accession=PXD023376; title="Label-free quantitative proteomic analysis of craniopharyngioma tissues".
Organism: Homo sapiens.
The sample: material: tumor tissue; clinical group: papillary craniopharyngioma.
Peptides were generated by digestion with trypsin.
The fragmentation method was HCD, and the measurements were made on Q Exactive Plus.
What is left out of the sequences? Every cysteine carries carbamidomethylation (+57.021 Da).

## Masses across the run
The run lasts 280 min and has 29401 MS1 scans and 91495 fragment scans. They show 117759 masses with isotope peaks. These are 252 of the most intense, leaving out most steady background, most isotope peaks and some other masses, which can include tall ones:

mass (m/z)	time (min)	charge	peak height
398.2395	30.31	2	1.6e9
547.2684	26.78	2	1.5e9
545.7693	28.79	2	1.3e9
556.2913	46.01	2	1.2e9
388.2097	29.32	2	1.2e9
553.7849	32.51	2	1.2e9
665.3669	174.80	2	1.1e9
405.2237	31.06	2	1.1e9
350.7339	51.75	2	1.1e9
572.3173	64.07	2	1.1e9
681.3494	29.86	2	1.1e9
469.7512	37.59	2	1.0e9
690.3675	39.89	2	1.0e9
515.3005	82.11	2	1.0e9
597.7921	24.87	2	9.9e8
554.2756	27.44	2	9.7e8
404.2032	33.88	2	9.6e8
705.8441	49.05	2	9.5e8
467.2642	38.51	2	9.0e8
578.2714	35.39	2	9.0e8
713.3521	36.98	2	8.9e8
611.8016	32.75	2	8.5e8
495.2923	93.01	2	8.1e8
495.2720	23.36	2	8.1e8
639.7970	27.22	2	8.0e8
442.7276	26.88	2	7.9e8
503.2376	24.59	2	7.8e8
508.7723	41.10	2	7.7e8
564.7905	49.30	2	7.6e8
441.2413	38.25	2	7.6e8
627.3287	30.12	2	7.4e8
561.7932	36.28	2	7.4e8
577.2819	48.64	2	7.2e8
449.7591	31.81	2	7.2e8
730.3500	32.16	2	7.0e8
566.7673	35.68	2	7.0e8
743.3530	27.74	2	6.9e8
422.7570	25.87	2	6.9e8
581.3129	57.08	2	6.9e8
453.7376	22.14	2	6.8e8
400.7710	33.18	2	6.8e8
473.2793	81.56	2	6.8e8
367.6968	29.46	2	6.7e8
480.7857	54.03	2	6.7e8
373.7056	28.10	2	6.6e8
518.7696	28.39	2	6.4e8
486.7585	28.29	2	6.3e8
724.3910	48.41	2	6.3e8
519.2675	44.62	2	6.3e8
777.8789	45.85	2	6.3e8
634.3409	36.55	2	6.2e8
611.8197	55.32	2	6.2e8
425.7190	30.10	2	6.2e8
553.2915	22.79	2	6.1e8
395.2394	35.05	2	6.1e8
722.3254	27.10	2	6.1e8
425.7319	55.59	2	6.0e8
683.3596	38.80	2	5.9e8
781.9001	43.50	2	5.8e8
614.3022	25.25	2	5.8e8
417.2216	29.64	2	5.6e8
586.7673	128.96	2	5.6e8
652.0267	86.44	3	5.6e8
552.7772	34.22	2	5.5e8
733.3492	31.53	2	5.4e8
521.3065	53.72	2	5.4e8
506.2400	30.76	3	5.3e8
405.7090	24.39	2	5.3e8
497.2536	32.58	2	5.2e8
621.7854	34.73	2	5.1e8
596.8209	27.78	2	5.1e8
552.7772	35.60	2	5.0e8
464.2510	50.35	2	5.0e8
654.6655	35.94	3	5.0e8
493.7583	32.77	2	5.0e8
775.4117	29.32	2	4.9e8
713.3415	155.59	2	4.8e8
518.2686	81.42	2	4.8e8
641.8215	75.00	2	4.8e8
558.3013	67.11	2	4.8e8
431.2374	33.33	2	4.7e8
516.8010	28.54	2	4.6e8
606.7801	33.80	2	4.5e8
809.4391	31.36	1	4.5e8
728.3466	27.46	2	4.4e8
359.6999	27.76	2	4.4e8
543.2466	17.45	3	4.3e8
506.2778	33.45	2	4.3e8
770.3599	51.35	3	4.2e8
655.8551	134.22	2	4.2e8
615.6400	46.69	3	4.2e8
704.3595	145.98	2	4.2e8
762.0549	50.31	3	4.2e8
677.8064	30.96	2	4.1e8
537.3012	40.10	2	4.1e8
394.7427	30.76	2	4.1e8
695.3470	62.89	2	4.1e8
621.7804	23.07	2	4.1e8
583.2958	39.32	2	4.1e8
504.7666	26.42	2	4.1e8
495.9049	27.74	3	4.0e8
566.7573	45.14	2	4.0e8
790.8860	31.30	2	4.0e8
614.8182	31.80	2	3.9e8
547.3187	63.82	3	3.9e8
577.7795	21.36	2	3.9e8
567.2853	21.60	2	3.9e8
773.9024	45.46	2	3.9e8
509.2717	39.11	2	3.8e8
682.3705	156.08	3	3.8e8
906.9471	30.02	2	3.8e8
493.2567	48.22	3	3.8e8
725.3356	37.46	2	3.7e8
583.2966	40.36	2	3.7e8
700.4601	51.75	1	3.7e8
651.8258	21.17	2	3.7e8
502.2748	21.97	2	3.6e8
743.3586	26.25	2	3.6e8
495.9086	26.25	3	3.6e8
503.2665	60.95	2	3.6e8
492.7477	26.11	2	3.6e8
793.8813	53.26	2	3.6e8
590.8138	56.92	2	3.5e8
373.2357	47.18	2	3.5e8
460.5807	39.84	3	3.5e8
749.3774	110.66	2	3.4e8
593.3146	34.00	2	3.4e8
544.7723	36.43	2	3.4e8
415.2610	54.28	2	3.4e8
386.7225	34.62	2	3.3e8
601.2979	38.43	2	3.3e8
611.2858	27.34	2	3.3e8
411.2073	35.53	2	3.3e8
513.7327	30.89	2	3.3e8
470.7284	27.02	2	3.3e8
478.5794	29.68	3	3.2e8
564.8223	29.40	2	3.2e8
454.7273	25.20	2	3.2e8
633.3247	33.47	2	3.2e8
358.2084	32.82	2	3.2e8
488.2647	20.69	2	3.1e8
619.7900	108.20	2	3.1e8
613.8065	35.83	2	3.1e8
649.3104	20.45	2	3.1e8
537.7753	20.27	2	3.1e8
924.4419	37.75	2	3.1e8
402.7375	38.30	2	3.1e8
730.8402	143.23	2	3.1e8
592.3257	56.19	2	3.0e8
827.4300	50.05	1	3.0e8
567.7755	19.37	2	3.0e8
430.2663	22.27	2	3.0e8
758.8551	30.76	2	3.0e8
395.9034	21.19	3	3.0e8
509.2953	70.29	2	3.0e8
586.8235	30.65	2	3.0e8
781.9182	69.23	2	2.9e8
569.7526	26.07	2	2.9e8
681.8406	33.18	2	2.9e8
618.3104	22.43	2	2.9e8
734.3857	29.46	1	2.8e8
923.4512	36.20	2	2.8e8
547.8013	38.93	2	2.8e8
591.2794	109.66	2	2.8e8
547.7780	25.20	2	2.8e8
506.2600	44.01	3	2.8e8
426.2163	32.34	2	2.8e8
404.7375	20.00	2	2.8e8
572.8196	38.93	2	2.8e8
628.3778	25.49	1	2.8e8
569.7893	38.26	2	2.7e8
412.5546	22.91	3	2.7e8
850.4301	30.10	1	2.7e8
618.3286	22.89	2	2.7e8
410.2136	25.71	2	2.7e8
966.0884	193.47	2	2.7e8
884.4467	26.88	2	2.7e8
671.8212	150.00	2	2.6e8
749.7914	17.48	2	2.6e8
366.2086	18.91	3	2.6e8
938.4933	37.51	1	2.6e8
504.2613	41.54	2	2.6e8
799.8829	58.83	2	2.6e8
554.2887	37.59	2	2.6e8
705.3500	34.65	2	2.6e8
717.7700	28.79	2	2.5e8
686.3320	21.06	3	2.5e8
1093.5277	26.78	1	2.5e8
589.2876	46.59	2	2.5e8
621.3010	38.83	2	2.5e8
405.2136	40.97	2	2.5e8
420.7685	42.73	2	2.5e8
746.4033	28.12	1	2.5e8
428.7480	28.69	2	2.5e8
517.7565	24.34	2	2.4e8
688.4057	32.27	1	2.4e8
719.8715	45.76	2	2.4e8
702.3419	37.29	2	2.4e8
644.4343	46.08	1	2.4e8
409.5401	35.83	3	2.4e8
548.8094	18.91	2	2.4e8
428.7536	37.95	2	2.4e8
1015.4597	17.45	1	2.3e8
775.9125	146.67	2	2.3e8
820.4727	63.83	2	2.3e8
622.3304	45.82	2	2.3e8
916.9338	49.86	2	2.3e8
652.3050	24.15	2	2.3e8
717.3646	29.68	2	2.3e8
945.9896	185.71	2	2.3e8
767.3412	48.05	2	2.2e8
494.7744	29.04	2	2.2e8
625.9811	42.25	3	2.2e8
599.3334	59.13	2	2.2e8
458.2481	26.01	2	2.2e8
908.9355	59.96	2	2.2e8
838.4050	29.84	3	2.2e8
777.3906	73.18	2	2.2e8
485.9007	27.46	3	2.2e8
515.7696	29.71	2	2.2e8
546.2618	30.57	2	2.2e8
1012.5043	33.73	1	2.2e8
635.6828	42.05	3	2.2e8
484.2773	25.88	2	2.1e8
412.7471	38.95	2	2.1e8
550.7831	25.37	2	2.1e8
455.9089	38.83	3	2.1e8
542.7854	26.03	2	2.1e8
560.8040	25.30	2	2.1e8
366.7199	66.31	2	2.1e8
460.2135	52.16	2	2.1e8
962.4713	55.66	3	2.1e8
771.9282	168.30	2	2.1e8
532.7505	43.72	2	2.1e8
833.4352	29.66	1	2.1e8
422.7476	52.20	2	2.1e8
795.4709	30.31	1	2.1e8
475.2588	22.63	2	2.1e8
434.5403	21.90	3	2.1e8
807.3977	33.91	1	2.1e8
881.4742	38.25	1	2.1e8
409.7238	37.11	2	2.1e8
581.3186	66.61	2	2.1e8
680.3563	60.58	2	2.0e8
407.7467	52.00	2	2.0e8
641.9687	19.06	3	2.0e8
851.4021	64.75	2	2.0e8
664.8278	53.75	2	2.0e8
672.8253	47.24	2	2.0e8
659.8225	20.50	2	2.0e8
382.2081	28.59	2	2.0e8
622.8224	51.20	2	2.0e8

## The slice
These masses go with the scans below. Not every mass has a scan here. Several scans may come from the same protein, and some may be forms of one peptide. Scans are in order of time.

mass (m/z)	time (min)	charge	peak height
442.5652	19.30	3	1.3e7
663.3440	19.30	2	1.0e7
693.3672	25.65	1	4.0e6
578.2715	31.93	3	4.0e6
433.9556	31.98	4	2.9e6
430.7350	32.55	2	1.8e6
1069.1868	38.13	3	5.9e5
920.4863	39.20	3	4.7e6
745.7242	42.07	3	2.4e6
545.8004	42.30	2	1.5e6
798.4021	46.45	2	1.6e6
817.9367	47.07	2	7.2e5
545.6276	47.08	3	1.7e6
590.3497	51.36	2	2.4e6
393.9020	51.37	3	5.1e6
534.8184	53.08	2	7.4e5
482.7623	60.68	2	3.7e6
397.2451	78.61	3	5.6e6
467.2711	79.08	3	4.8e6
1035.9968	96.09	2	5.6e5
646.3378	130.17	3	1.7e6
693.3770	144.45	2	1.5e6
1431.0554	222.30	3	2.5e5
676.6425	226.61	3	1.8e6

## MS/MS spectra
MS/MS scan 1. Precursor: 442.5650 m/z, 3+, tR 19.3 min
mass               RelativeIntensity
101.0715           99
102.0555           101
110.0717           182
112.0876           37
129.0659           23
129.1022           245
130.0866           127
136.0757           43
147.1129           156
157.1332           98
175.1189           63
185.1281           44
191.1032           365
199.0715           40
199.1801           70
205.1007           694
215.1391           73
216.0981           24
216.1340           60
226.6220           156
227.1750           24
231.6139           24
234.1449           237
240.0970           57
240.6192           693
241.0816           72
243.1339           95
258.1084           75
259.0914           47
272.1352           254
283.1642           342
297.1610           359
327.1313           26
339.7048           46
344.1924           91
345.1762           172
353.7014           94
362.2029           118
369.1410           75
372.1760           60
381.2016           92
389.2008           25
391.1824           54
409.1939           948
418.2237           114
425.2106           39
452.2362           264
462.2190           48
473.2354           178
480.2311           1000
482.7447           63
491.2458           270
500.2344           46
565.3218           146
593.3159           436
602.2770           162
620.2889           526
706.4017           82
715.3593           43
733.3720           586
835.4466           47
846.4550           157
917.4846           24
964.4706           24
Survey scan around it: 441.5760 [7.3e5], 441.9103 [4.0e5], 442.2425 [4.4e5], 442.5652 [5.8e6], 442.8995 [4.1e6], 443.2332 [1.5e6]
Top candidate: RDHALLEEQSK
How sure: 0.99
Peak annotations: 147.1129 = y1, 234.1449 = y2, 362.2029 = y3, 491.2458 = y4, 620.2889 = y5, 733.3720 = y6, 846.4550 = y7, 917.4846 = y8, 272.1352 = b2, 409.1939 = b3, 205.1007 = b3²⁺, 480.2311 = b4, 240.6192 = b4²⁺, 593.3159 = b5, 297.1610 = b5²⁺, 706.4017 = b6, 353.7014 = b6²⁺, 835.4466 = b7, 418.2237 = b7²⁺, 482.7447 = b8²⁺, 129.1022 = y1-H2O, 130.0866 = y1-NH3, 216.1340 = y2-H2O, 344.1924 = y3-H2O, 345.1762 = y3-NH3, 473.2354 = y4-H2O, 602.2770 = y5-H2O, 715.3593 = y6-H2O, 391.1824 = b3-H2O, 462.2190 = b4-H2O, 231.6139 = b4-H2O²⁺, 381.2016 = a3, 452.2362 = a4, 565.3218 = a5, 157.1332 = internal AL-CO, 185.1281 = internal AL, 199.1801 = internal LL-CO, 215.1391 = internal LE-CO, 216.0981 = internal QS, 227.1750 = internal LL, 240.0970 = internal EQ-H2O, 241.0816 = internal EE-H2O, 243.1339 = internal LE, 258.1084 = internal EQ, 259.0914 = internal EE, 372.1760 = internal LEE, 500.2344 = internal LEEQ, 101.0715 = Imm-Q, 102.0555 = Imm-E, 110.0717 = Imm-H, 112.0876 = Imm-R-NH3

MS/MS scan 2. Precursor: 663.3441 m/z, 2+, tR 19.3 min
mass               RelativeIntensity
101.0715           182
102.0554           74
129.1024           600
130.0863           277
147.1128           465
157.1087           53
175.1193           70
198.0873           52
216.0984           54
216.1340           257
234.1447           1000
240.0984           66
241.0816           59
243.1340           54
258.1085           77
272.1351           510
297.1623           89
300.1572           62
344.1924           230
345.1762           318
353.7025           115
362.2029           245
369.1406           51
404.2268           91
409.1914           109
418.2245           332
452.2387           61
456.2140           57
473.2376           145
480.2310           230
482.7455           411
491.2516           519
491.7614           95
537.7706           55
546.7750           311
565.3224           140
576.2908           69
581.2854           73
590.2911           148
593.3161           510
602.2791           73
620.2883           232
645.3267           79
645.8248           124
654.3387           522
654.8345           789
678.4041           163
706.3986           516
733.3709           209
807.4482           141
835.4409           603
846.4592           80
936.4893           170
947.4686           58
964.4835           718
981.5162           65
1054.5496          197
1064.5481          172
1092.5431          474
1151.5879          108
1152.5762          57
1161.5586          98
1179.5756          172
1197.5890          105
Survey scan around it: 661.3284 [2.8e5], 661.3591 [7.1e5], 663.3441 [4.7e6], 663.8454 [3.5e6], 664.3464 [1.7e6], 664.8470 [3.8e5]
The same neutral mass as scan 1, at another charge and at about the same time. Shared peaks include scan 1's b7²⁺, b8²⁺, y1, y2, y3, y5, y6 and y7.
Top candidate: RDHALLEEQSK
How sure: 0.99
Peak annotations: 147.1128 = y1, 234.1447 = y2, 362.2029 = y3, 620.2883 = y5, 733.3709 = y6, 846.4592 = y7, 1054.5496 = y9, 272.1351 = b2, 409.1914 = b3, 480.2310 = b4, 593.3161 = b5, 297.1623 = b5²⁺, 706.3986 = b6, 353.7025 = b6²⁺, 835.4409 = b7, 418.2245 = b7²⁺, 964.4835 = b8, 482.7455 = b8²⁺, 1092.5431 = b9, 546.7750 = b9²⁺, 1179.5756 = b10, 590.2911 = b10²⁺, 129.1024 = y1-H2O, 130.0863 = y1-NH3, 216.1340 = y2-H2O, 344.1924 = y3-H2O, 345.1762 = y3-NH3, 473.2376 = y4-H2O, 602.2791 = y5-H2O, 576.2908 = b5-NH3, 537.7706 = b9-H2O²⁺, 1161.5586 = b10-H2O, 581.2854 = b10-H2O²⁺, 452.2387 = a4, 565.3224 = a5, 678.4041 = a6, 807.4482 = a7, 936.4893 = a8, 1064.5481 = a9, 654.3387 = precursor-H2O²⁺, 654.8345 = precursor-NH3²⁺, 198.0873 = internal QS-H2O, 216.0984 = internal QS, 240.0984 = internal EQ-H2O, 243.1340 = internal LE, 258.1085 = internal EQ, 101.0715 = Imm-Q, 102.0554 = Imm-E

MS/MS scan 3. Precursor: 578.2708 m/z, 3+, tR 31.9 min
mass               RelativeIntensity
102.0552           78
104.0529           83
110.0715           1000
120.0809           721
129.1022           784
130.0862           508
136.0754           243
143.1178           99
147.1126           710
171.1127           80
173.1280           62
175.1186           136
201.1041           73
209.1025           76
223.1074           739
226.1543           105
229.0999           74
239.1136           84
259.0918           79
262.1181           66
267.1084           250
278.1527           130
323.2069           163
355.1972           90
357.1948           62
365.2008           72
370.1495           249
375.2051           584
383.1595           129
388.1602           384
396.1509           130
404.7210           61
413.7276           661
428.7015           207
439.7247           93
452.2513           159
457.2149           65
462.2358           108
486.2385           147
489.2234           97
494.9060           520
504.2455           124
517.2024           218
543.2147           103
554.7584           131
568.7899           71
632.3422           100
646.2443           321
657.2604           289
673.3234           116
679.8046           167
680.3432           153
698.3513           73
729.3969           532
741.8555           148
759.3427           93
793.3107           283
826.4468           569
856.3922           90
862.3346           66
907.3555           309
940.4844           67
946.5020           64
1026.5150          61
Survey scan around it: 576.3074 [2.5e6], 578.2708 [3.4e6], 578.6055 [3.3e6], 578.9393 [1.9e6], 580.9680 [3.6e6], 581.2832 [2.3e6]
Top candidate: SYHEEFNPPKEPMK
How sure: 0.99
Peak annotations: 147.1126 = y1, 278.1527 = y2, 375.2051 = y3, 504.2455 = y4, 632.3422 = y5, 729.3969 = y6, 365.2008 = y6²⁺, 826.4468 = y7, 413.7276 = y7²⁺, 940.4844 = y8, 673.3234 = y11²⁺, 741.8555 = y12²⁺, 494.9060 = y12³⁺, 388.1602 = b3, 517.2024 = b4, 646.2443 = b5, 793.3107 = b6, 907.3555 = b7, 679.8046 = b11²⁺, 129.1022 = y1-H2O, 130.0862 = y1-NH3, 357.1948 = y3-H2O, 486.2385 = y4-H2O, 404.7210 = y7-H2O²⁺, 462.2358 = y8-NH3²⁺, 370.1495 = b3-H2O, 223.1074 = a2, 201.1041 = internal PM-CO, 226.1543 = internal PK, 229.0999 = internal PM, 239.1136 = internal HE-CO, 259.0918 = internal EE, 262.1181 = internal FN, 267.1084 = internal HE, 323.2069 = internal PPK, 355.1972 = internal PKE, 396.1509 = internal HEE, 452.2513 = internal PPKE, 543.2147 = internal HEEF, 680.3432 = internal PPKEPM, 102.0552 = Imm-E, 104.0529 = Imm-M, 110.0715 = Imm-H, 120.0809 = Imm-F, 136.0754 = Imm-Y

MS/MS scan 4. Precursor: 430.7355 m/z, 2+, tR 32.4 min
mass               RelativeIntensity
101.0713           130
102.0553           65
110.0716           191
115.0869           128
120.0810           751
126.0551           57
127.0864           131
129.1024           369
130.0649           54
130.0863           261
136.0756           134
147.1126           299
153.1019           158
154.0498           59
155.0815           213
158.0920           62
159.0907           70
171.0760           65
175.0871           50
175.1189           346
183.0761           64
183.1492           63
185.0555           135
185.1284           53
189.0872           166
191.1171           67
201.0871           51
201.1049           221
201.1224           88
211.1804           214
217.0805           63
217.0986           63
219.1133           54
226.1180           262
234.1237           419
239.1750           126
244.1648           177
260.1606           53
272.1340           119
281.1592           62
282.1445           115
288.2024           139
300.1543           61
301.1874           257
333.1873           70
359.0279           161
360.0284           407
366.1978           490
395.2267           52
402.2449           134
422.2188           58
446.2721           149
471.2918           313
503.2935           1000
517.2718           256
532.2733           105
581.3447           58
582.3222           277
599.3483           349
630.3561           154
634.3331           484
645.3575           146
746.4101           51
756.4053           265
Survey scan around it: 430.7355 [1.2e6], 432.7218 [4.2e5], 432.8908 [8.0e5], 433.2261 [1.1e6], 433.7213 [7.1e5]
Top candidate: NFQGIGPK
How sure: 0.99
Peak annotations: 147.1126 = y1, 244.1648 = y2, 301.1874 = y3, 471.2918 = y5, 599.3483 = y6, 746.4101 = y7, 129.1024 = y1-H2O, 130.0863 = y1-NH3, 582.3222 = y6-NH3, 234.1237 = a2, 422.2188 = precursor-NH3²⁺, 101.0713 = Imm-Q, 120.0810 = Imm-F

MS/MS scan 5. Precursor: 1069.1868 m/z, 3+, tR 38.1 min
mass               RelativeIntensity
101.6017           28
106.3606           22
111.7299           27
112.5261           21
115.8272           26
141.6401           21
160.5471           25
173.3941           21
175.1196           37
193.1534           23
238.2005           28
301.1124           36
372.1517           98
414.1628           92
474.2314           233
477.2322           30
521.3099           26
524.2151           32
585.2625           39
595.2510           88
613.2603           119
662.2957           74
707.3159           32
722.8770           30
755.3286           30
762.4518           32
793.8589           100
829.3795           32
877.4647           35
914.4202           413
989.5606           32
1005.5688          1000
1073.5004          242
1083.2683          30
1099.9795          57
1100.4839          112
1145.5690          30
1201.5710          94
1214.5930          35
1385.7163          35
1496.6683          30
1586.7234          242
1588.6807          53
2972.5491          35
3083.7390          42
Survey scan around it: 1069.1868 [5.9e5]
Top candidate: WQ[+0.9840]AQDLATPLAFAHNPSRVWEFYHYR picked at isotope +1
How sure: 0.20
Could also be: WQAQ[+0.9840]DLATPLAFAHNPSRVWEFYHYR picked at isotope +1 (0.15); WQAQDLATPLAFAHNPSRVWEFYHYR picked at isotope +2 (0.10); other (0.55)
Peak annotations (first sequence): 175.1196 = y1, 914.4202 = y6, 1100.4839 = y7, 1145.5690 = y18²⁺, 1201.5710 = b21-H2O²⁺

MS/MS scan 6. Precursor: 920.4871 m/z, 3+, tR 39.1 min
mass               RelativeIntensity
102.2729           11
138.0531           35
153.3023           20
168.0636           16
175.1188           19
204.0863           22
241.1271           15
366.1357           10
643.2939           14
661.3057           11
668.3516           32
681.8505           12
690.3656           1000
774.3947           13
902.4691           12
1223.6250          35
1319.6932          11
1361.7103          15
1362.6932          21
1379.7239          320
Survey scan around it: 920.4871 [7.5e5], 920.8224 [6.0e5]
Top candidate: VPPSRLECQQALSHWLSNQVPRR picked at isotope +1
How sure: 0.50
Could also be: other (0.50)
Peak annotations: 175.1188 = y1, 1379.7239 = b12, 690.3656 = b12²⁺, 1361.7103 = b12-H2O, 1362.6932 = b12-NH3, 681.8505 = b12-NH3²⁺

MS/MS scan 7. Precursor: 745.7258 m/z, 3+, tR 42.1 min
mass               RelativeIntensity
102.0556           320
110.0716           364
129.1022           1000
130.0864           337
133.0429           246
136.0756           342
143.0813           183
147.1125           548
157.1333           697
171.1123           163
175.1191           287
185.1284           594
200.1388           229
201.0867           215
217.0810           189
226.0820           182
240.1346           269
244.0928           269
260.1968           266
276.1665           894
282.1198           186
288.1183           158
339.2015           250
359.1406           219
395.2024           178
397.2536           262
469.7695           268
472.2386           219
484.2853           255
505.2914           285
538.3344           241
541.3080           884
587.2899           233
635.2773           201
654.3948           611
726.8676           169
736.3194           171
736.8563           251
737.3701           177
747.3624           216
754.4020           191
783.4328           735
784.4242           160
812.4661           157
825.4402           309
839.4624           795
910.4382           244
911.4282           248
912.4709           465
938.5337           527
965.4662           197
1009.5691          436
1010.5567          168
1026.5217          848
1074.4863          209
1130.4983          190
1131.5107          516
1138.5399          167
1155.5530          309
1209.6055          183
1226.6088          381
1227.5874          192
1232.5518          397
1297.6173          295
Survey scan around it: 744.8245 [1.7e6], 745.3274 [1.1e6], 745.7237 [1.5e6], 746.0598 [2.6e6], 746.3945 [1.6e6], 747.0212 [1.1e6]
Top candidate: LASEAKPAAVAAENEEIGSHIK
How sure: 0.99
Peak annotations: 147.1125 = y1, 260.1968 = y2, 397.2536 = y3, 484.2853 = y4, 541.3080 = y5, 654.3948 = y6, 783.4328 = y7, 912.4709 = y8, 1026.5217 = y9, 1155.5530 = y10, 1226.6088 = y11, 1297.6173 = y12, 185.1284 = b2, 472.2386 = b5, 839.4624 = b9, 938.5337 = b10, 469.7695 = b10²⁺, 1009.5691 = b11, 505.2914 = b11²⁺, 726.8676 = b15²⁺, 129.1022 = y1-H2O, 130.0864 = y1-NH3, 1138.5399 = y10-NH3, 157.1333 = a2, 143.0813 = internal AA, 171.1123 = internal AV, 200.1388 = internal AK, 201.0867 = internal EA, 217.0810 = internal SE, 226.0820 = internal EN-H2O, 240.1346 = internal PAA, 244.0928 = internal EN, 282.1198 = internal GSH, 288.1183 = internal ASE, 339.2015 = internal PAAV, 395.2024 = internal IGSH, 102.0556 = Imm-E, 110.0716 = Imm-H

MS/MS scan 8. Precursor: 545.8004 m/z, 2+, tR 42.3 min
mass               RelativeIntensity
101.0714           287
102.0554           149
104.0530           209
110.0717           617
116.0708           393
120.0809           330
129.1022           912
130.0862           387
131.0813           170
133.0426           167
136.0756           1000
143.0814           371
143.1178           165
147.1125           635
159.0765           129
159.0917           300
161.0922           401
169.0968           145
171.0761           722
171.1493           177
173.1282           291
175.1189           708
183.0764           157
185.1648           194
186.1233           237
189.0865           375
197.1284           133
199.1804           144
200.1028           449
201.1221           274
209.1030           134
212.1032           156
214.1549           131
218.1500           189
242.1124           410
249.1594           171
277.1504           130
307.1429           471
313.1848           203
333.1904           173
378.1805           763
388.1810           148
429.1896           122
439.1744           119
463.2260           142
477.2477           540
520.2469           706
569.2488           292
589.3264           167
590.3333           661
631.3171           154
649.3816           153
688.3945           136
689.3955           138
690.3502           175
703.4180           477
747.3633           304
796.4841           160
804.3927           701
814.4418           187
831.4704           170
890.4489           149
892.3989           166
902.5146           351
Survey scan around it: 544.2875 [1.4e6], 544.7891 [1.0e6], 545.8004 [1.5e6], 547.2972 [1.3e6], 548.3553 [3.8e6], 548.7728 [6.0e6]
Top candidate: STAQLLVACK
How sure: 0.99
Peak annotations: 147.1125 = y1, 307.1429 = y2, 378.1805 = y3, 477.2477 = y4, 590.3333 = y5, 703.4180 = y6, 831.4704 = y7, 902.5146 = y8, 189.0865 = b2, 388.1810 = b4, 129.1022 = y1-H2O, 130.0862 = y1-NH3, 814.4418 = y7-NH3, 171.0761 = b2-H2O, 242.1124 = b3-H2O, 161.0922 = a2, 313.1848 = internal AQL, 101.0714 = Imm-Q, 133.0426 = Imm-C(cam)

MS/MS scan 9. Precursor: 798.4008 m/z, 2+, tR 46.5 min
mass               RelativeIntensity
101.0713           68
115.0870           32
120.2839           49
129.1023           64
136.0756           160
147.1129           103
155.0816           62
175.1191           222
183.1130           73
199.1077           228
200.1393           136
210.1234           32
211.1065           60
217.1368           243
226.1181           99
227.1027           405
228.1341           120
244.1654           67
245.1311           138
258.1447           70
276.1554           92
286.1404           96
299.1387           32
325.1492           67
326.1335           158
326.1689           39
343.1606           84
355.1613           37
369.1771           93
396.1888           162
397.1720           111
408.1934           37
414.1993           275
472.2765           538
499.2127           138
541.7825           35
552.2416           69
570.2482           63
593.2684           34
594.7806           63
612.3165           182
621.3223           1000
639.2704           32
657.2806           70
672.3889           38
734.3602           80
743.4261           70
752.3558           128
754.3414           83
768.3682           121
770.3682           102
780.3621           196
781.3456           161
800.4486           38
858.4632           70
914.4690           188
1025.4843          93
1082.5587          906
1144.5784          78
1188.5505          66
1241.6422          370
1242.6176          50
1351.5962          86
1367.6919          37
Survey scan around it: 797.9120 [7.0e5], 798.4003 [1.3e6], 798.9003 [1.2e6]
Top candidate: GAPEPGTQDASIPVEK
How sure: 0.99
Peak annotations: 147.1129 = y1, 276.1554 = y2, 472.2765 = y4, 672.3889 = y6, 743.4261 = y7, 858.4632 = y8, 1144.5784 = y11, 1241.6422 = y12, 621.3223 = y12²⁺, 734.3602 = y14²⁺, 226.1181 = b3, 355.1613 = b4, 129.1023 = y1-H2O, 258.1447 = y2-H2O, 612.3165 = y12-H2O²⁺, 101.0713 = a2, 326.1689 = internal PVE, 499.2127 = internal PGTQD, 570.2482 = internal PGTQDA

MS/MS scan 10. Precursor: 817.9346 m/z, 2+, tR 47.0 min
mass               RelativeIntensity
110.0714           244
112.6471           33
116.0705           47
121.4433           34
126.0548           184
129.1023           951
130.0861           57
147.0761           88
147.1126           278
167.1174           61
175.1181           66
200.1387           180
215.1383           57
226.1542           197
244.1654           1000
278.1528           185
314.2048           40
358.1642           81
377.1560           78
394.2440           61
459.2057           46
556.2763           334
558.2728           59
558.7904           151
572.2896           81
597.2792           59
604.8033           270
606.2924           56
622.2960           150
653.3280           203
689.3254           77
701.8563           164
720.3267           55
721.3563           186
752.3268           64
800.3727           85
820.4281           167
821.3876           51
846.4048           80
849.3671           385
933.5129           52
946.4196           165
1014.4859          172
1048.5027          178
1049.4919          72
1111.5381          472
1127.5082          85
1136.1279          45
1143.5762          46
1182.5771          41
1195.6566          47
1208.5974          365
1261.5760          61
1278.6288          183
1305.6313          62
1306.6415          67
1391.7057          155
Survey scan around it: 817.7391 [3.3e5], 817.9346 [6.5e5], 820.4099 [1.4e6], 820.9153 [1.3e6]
Top candidate: IQDHQVVINCAIPK
How sure: 0.99
Peak annotations: 147.1126 = y1, 244.1654 = y2, 622.2960 = b5, 721.3563 = b6, 820.4281 = b7, 933.5129 = b8, 1278.6288 = b11, 1391.7057 = b12, 129.1023 = y1-H2O, 130.0861 = y1-NH3, 226.1542 = y2-H2O, 110.0714 = Imm-H

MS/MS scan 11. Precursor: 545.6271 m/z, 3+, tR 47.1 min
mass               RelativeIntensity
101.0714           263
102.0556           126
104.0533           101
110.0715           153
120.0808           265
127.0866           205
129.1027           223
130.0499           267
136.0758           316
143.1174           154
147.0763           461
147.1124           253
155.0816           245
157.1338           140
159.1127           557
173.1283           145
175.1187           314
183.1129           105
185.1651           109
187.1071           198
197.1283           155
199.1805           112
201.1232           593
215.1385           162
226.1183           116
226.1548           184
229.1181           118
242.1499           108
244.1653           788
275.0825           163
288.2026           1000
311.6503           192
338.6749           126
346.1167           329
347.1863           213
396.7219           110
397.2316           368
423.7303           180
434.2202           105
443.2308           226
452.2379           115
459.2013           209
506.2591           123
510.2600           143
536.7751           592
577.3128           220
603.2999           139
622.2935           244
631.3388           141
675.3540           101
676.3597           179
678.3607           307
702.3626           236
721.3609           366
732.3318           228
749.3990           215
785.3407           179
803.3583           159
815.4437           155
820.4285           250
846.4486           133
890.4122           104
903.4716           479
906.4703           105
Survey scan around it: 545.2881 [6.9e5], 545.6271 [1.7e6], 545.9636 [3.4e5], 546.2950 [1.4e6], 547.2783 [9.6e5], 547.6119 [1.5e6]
The same neutral mass as scan 10, in a different charge state and at about the same time. Shared peaks include scan 10's b5, b6, b7, y1 and y2.
Top candidate: IQDHQVVINCAIPK
How sure: 0.99
Peak annotations: 147.1124 = y1, 244.1653 = y2, 702.3626 = y6, 815.4437 = y7, 242.1499 = b2, 622.2935 = b5, 311.6503 = b5²⁺, 721.3609 = b6, 820.4285 = b7, 129.1027 = y1-H2O, 226.1548 = y2-H2O, 631.3388 = y11-NH3²⁺, 101.0714 = Imm-Q, 110.0715 = Imm-H

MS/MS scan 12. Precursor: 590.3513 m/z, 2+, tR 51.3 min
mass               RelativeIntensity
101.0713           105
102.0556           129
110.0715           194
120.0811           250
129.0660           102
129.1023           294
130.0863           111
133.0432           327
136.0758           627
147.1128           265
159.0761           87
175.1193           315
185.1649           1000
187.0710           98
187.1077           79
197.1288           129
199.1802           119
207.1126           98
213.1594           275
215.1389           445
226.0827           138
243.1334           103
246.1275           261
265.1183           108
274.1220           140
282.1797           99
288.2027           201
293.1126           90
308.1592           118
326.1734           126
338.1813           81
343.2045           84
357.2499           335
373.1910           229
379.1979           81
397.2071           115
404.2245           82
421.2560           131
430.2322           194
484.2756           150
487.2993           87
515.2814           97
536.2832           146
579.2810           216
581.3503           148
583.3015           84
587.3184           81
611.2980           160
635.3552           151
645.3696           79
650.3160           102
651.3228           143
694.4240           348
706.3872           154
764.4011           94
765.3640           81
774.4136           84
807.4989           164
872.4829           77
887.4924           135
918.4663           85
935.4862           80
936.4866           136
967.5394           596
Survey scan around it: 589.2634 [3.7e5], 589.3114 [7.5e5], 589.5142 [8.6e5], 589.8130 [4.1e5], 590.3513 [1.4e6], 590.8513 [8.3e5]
Top candidate: VICILSHPIK
How sure: 0.99
Peak annotations: 147.1128 = y1, 357.2499 = y3, 694.4240 = y6, 967.5394 = y8, 484.2756 = y8²⁺, 213.1594 = b2, 373.1910 = b3, 129.1023 = y1-H2O, 130.0863 = y1-NH3, 185.1649 = a2, 338.1813 = internal LSH, 110.0715 = Imm-H, 133.0432 = Imm-C(cam)

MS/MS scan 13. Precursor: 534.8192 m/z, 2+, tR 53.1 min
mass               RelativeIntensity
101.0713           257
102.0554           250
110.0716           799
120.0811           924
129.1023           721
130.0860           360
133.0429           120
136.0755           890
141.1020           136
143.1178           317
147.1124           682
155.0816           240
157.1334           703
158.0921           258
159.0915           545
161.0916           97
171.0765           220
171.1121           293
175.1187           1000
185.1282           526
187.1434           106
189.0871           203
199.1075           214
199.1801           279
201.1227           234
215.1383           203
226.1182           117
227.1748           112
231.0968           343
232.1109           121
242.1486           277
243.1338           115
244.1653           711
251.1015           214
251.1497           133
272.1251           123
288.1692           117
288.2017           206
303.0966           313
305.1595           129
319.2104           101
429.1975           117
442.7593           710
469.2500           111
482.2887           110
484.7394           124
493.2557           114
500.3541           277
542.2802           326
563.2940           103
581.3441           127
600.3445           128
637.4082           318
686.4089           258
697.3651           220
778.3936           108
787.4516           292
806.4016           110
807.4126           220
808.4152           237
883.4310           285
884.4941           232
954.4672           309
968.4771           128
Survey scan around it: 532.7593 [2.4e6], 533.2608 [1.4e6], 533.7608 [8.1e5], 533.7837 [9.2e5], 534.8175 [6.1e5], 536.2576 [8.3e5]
Top candidate: IAPTTELVPK
How sure: 0.85
Could also be: other (0.15)
Peak annotations: 147.1124 = y1, 244.1653 = y2, 686.4089 = y6, 787.4516 = y7, 442.7593 = y8²⁺, 185.1282 = b2, 129.1023 = y1-H2O, 130.0860 = y1-NH3, 157.1334 = a2, 429.1975 = internal PTTE, 542.2802 = internal PTTEL, 102.0554 = Imm-E

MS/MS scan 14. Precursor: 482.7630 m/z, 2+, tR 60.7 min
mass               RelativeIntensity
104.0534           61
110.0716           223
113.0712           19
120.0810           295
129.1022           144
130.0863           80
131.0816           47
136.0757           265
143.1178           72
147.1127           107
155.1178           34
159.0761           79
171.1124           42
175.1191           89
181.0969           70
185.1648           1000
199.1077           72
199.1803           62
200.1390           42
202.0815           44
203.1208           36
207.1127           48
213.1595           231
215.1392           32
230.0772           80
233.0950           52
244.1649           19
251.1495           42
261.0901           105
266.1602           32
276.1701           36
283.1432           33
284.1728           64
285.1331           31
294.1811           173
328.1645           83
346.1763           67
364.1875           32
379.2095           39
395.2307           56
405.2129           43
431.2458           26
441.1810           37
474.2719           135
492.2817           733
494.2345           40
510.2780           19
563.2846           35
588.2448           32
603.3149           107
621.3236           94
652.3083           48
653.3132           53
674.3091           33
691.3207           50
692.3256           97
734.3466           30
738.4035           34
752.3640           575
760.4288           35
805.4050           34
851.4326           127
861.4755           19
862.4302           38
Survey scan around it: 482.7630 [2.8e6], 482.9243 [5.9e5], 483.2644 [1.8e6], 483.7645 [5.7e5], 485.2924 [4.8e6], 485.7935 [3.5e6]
Top candidate: LVMEPTFK
How sure: 0.99
Peak annotations: 147.1127 = y1, 294.1811 = y2, 395.2307 = y3, 492.2817 = y4, 621.3236 = y5, 752.3640 = y6, 851.4326 = y7, 213.1595 = b2, 129.1022 = y1-H2O, 130.0863 = y1-NH3, 276.1701 = y2-H2O, 474.2719 = y4-H2O, 603.3149 = y5-H2O, 734.3466 = y6-H2O, 185.1648 = a2, 171.1124 = internal PT-CO, 181.0969 = internal PT-H2O, 199.1077 = internal PT, 233.0950 = internal ME-CO, 261.0901 = internal ME, 328.1645 = internal PTF-H2O, 346.1763 = internal PTF, 104.0534 = Imm-M, 120.0810 = Imm-F

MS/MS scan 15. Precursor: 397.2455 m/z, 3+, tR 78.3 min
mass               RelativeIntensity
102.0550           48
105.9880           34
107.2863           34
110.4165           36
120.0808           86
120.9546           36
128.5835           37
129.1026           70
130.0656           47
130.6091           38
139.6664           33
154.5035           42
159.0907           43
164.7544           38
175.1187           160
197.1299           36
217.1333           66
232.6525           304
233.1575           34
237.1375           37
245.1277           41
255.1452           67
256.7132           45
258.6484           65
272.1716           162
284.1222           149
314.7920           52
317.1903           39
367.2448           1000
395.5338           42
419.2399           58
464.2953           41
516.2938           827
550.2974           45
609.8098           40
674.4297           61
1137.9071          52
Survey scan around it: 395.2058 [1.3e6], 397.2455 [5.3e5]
Top candidate: LPRPKAPASPR
How sure: 0.25
Could also be: RPHVKKATPR (0.05); other (0.70)
Peak annotations (first sequence): 175.1187 = y1, 272.1716 = y2, 367.2448 = b3, 464.2953 = b4, 232.6525 = b4²⁺, 255.1452 = y2-NH3

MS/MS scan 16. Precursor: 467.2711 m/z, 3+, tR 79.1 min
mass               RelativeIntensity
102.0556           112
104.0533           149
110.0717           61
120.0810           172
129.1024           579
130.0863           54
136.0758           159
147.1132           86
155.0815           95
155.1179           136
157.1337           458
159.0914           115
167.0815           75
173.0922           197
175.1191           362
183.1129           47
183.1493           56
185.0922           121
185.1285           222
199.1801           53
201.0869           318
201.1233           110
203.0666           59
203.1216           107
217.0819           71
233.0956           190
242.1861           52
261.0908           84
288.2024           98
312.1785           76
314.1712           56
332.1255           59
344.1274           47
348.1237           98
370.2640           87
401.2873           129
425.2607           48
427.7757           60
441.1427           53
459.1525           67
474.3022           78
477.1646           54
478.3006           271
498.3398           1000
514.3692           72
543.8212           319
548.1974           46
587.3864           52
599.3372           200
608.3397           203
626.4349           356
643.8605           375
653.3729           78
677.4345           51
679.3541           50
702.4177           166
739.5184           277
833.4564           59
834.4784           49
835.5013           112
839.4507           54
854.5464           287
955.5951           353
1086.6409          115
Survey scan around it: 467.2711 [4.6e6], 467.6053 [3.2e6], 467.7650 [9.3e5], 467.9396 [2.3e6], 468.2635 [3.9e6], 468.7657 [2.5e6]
Top candidate: IAEMTDIKPILR
How sure: 0.99
Peak annotations: 175.1191 = y1, 288.2024 = y2, 401.2873 = y3, 498.3398 = y4, 626.4349 = y5, 739.5184 = y6, 370.2640 = y6²⁺, 854.5464 = y7, 427.7757 = y7²⁺, 955.5951 = y8, 478.3006 = y8²⁺, 1086.6409 = y9, 543.8212 = y9²⁺, 608.3397 = y10²⁺, 643.8605 = y11²⁺, 185.1285 = b2, 314.1712 = b3, 599.3372 = y10-H2O²⁺, 157.1337 = a2, 173.0922 = internal AE-CO, 201.0869 = internal AE, 217.0819 = internal TD, 233.0956 = internal MT, 242.1861 = internal IK, 261.0908 = internal EM, 332.1255 = internal AEM, 348.1237 = internal MTD, 477.1646 = internal EMTD, 102.0556 = Imm-E, 104.0533 = Imm-M

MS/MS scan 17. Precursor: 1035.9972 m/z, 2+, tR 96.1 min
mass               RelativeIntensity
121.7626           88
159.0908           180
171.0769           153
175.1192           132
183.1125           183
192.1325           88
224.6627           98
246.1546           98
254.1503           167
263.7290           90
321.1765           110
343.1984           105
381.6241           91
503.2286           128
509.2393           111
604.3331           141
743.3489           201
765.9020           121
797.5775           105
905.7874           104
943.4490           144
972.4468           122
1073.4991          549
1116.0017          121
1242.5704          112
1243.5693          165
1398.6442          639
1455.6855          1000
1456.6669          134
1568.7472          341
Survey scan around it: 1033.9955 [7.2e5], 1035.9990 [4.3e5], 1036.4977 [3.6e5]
Top candidate: LSAACLGPEVTTQYGGQYR
How sure: 0.90
Peak annotations: 175.1192 = y1, 743.3489 = y6, 972.4468 = y8, 1073.4991 = y9, 1398.6442 = y12, 1455.6855 = y13, 1568.7472 = y14, 343.1984 = b4, 503.2286 = b5, 183.1125 = b2-H2O, 254.1503 = b3-H2O

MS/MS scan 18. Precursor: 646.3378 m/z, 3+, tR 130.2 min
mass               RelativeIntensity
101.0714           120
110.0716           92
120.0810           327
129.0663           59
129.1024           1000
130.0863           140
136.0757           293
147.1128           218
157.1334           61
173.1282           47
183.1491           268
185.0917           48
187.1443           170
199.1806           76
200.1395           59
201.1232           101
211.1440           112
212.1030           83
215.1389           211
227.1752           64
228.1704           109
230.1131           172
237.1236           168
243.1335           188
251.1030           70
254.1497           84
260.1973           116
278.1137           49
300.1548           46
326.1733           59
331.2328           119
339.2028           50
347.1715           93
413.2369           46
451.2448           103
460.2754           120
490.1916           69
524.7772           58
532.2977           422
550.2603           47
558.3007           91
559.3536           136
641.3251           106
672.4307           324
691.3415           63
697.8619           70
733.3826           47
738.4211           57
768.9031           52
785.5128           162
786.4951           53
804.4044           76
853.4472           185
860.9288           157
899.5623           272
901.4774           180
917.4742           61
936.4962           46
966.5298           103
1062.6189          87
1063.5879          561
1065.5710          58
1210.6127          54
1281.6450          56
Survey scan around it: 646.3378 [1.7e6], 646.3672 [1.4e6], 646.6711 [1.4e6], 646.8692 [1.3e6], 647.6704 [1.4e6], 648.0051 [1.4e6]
Top candidate: none found

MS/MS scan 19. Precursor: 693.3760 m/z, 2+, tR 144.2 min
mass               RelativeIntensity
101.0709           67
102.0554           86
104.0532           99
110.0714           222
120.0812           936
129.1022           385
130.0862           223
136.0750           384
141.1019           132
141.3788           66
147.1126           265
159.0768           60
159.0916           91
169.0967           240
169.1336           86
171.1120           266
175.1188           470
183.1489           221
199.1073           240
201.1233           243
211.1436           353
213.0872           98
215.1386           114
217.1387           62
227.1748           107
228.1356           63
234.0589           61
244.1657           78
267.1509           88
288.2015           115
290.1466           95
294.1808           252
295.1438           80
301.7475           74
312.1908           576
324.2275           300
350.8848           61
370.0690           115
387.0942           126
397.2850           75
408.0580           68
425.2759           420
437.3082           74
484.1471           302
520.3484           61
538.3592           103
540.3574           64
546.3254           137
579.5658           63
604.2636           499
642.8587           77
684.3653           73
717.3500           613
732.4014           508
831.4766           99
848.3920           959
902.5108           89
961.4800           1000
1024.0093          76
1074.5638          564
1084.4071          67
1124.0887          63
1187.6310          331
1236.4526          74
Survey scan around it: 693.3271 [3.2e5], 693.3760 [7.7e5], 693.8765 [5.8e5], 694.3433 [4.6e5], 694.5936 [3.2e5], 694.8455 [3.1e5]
Top candidate: TPLLLMLGQEDR
How sure: 0.99
Peak annotations: 175.1188 = y1, 290.1466 = y2, 604.2636 = y5, 717.3500 = y6, 848.3920 = y7, 961.4800 = y8, 1074.5638 = y9, 1187.6310 = y10, 642.8587 = y11²⁺, 199.1073 = b2, 312.1908 = b3, 425.2759 = b4, 538.3592 = b5, 294.1808 = b3-H2O, 520.3484 = b5-H2O, 171.1120 = a2, 684.3653 = precursor-H2O²⁺, 183.1489 = internal PL-CO, 211.1436 = internal PL, 227.1748 = internal LL, 324.2275 = internal PLL, 437.3082 = internal PLLL, 101.0709 = Imm-Q, 102.0554 = Imm-E, 104.0532 = Imm-M

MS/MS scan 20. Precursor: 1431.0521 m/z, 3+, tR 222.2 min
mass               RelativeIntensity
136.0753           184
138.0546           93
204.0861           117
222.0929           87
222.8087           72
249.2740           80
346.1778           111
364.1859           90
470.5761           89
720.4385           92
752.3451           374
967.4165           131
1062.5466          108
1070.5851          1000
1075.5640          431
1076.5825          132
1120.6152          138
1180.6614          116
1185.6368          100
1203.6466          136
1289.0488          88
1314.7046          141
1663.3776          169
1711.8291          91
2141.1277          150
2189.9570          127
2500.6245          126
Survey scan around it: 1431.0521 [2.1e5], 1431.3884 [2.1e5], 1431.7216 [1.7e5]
Top candidate: VTYMTAQGDPEEEVIGTVMVPGSQNN[+0.9840]LLLKPLLPDTEYK
How sure: 0.20
Could also be: VTYMTAQGDPEEEVIGTVMVPGSQN[+0.9840]NLLLKPLLPDTEYK (0.20); VTYMTAQGDPEEEVIGTVMVPGSQNNLLLKPLLPDTEYK picked at isotope +1 (0.10); other (0.50)
Peak annotations (first sequence): 752.3451 = y6, 1075.5640 = y9, 1203.6466 = y10, 2141.1277 = y19, 1120.6152 = y20²⁺, 1314.7046 = y24²⁺, 364.1859 = b3, 967.4165 = b9, 1185.6368 = y10-H2O, 1062.5466 = y19-NH3²⁺, 346.1778 = b3-H2O, 136.0753 = Imm-Y

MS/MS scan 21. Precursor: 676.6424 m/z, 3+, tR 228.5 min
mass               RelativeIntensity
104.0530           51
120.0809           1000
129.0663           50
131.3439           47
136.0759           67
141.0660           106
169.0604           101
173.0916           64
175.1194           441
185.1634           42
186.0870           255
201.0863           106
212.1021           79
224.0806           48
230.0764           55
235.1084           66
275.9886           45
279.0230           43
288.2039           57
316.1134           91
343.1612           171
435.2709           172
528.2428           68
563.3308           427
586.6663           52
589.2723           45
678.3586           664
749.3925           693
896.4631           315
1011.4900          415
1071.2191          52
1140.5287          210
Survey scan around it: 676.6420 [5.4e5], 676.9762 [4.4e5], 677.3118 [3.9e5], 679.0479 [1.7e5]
Top candidate: GQNDLMGTAEDFADQFLR
How sure: 0.99
Peak annotations: 175.1194 = y1, 288.2039 = y2, 435.2709 = y3, 563.3308 = y4, 678.3586 = y5, 749.3925 = y6, 896.4631 = y7, 1011.4900 = y8, 1140.5287 = y9, 186.0870 = b2, 528.2428 = b5, 169.0604 = b2-NH3, 173.0916 = internal TA, 201.0863 = internal AE, 230.0764 = internal ND, 316.1134 = internal AED, 343.1612 = internal NDL, 104.0530 = Imm-M, 120.0809 = Imm-F

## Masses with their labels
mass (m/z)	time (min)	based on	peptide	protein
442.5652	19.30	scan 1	RDHALLEEQSK	ACTN4
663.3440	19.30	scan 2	RDHALLEEQSK	ACTN4
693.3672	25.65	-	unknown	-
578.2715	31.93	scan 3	SYHEEFNPPKEPMK	AK2
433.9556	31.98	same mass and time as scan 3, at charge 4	SYHEEFNPPKEPMK	AK2
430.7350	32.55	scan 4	NFQGIGPK	MMP12
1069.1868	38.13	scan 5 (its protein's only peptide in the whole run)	WQ[+0.9840]AQDLATPLAFAHNPSRVWEFYHYR picked at isotope +1 (only a guess)	SIRT5, if the peptide is right (rests on one peptide)
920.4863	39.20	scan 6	VPPSRLECQQALSHWLSNQVPRR picked at isotope +1 (only a guess)	ARHGAP23, if the peptide is right
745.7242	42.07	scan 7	LASEAKPAAVAAENEEIGSHIK	TLN1
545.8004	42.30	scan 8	STAQLLVACK	TLN1 (or a close relative)
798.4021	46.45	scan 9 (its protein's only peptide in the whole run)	GAPEPGTQDASIPVEK	SIRT5 (rests on one peptide)
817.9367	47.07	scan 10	IQDHQVVINCAIPK	ENAH
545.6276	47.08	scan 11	IQDHQVVINCAIPK	ENAH
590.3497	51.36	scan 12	VICILSHPIK	GDI2
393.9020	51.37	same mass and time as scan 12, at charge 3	VICILSHPIK	GDI2
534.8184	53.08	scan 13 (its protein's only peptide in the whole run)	IAPTTELVPK	VPS13A (rests on one peptide)
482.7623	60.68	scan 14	LVMEPTFK	PITRM1
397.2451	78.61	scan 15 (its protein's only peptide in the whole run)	LPRPKAPASPR (only a guess)	ZSCAN1, if the peptide is right (rests on one peptide)
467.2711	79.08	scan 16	IAEMTDIKPILR	PITRM1
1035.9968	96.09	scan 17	LSAACLGPEVTTQYGGQYR	APEH
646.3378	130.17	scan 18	unknown	-
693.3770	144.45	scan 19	TPLLLMLGQEDR	APEH
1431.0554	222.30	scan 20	VTYMTAQGDPEEEVIGTVMVPGSQNN[+0.9840]LLLKPLLPDTEYK (only a guess)	COL14A1, if the peptide is right
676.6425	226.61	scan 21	GQNDLMGTAEDFADQFLR	SURF4

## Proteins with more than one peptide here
- Scans 7 and 8: 2 peptides of Talin-1 (TLN1, Q9Y490). These scans cover residues 1896-1917 and 2434-2443 of its 2541 residues. 1 of the peptides could also come from a close relative.
- Scans 14 and 16: 2 peptides of Presequence protease, mitochondrial (PITRM1, Q5JRX3). These scans cover residues 752-763 and 842-849 of its 1037 residues.
- Scans 17 and 19: 2 peptides of Acylamino-acid-releasing enzyme (APEH, P13798). These scans cover residues 26-44 and 665-676 of its 732 residues.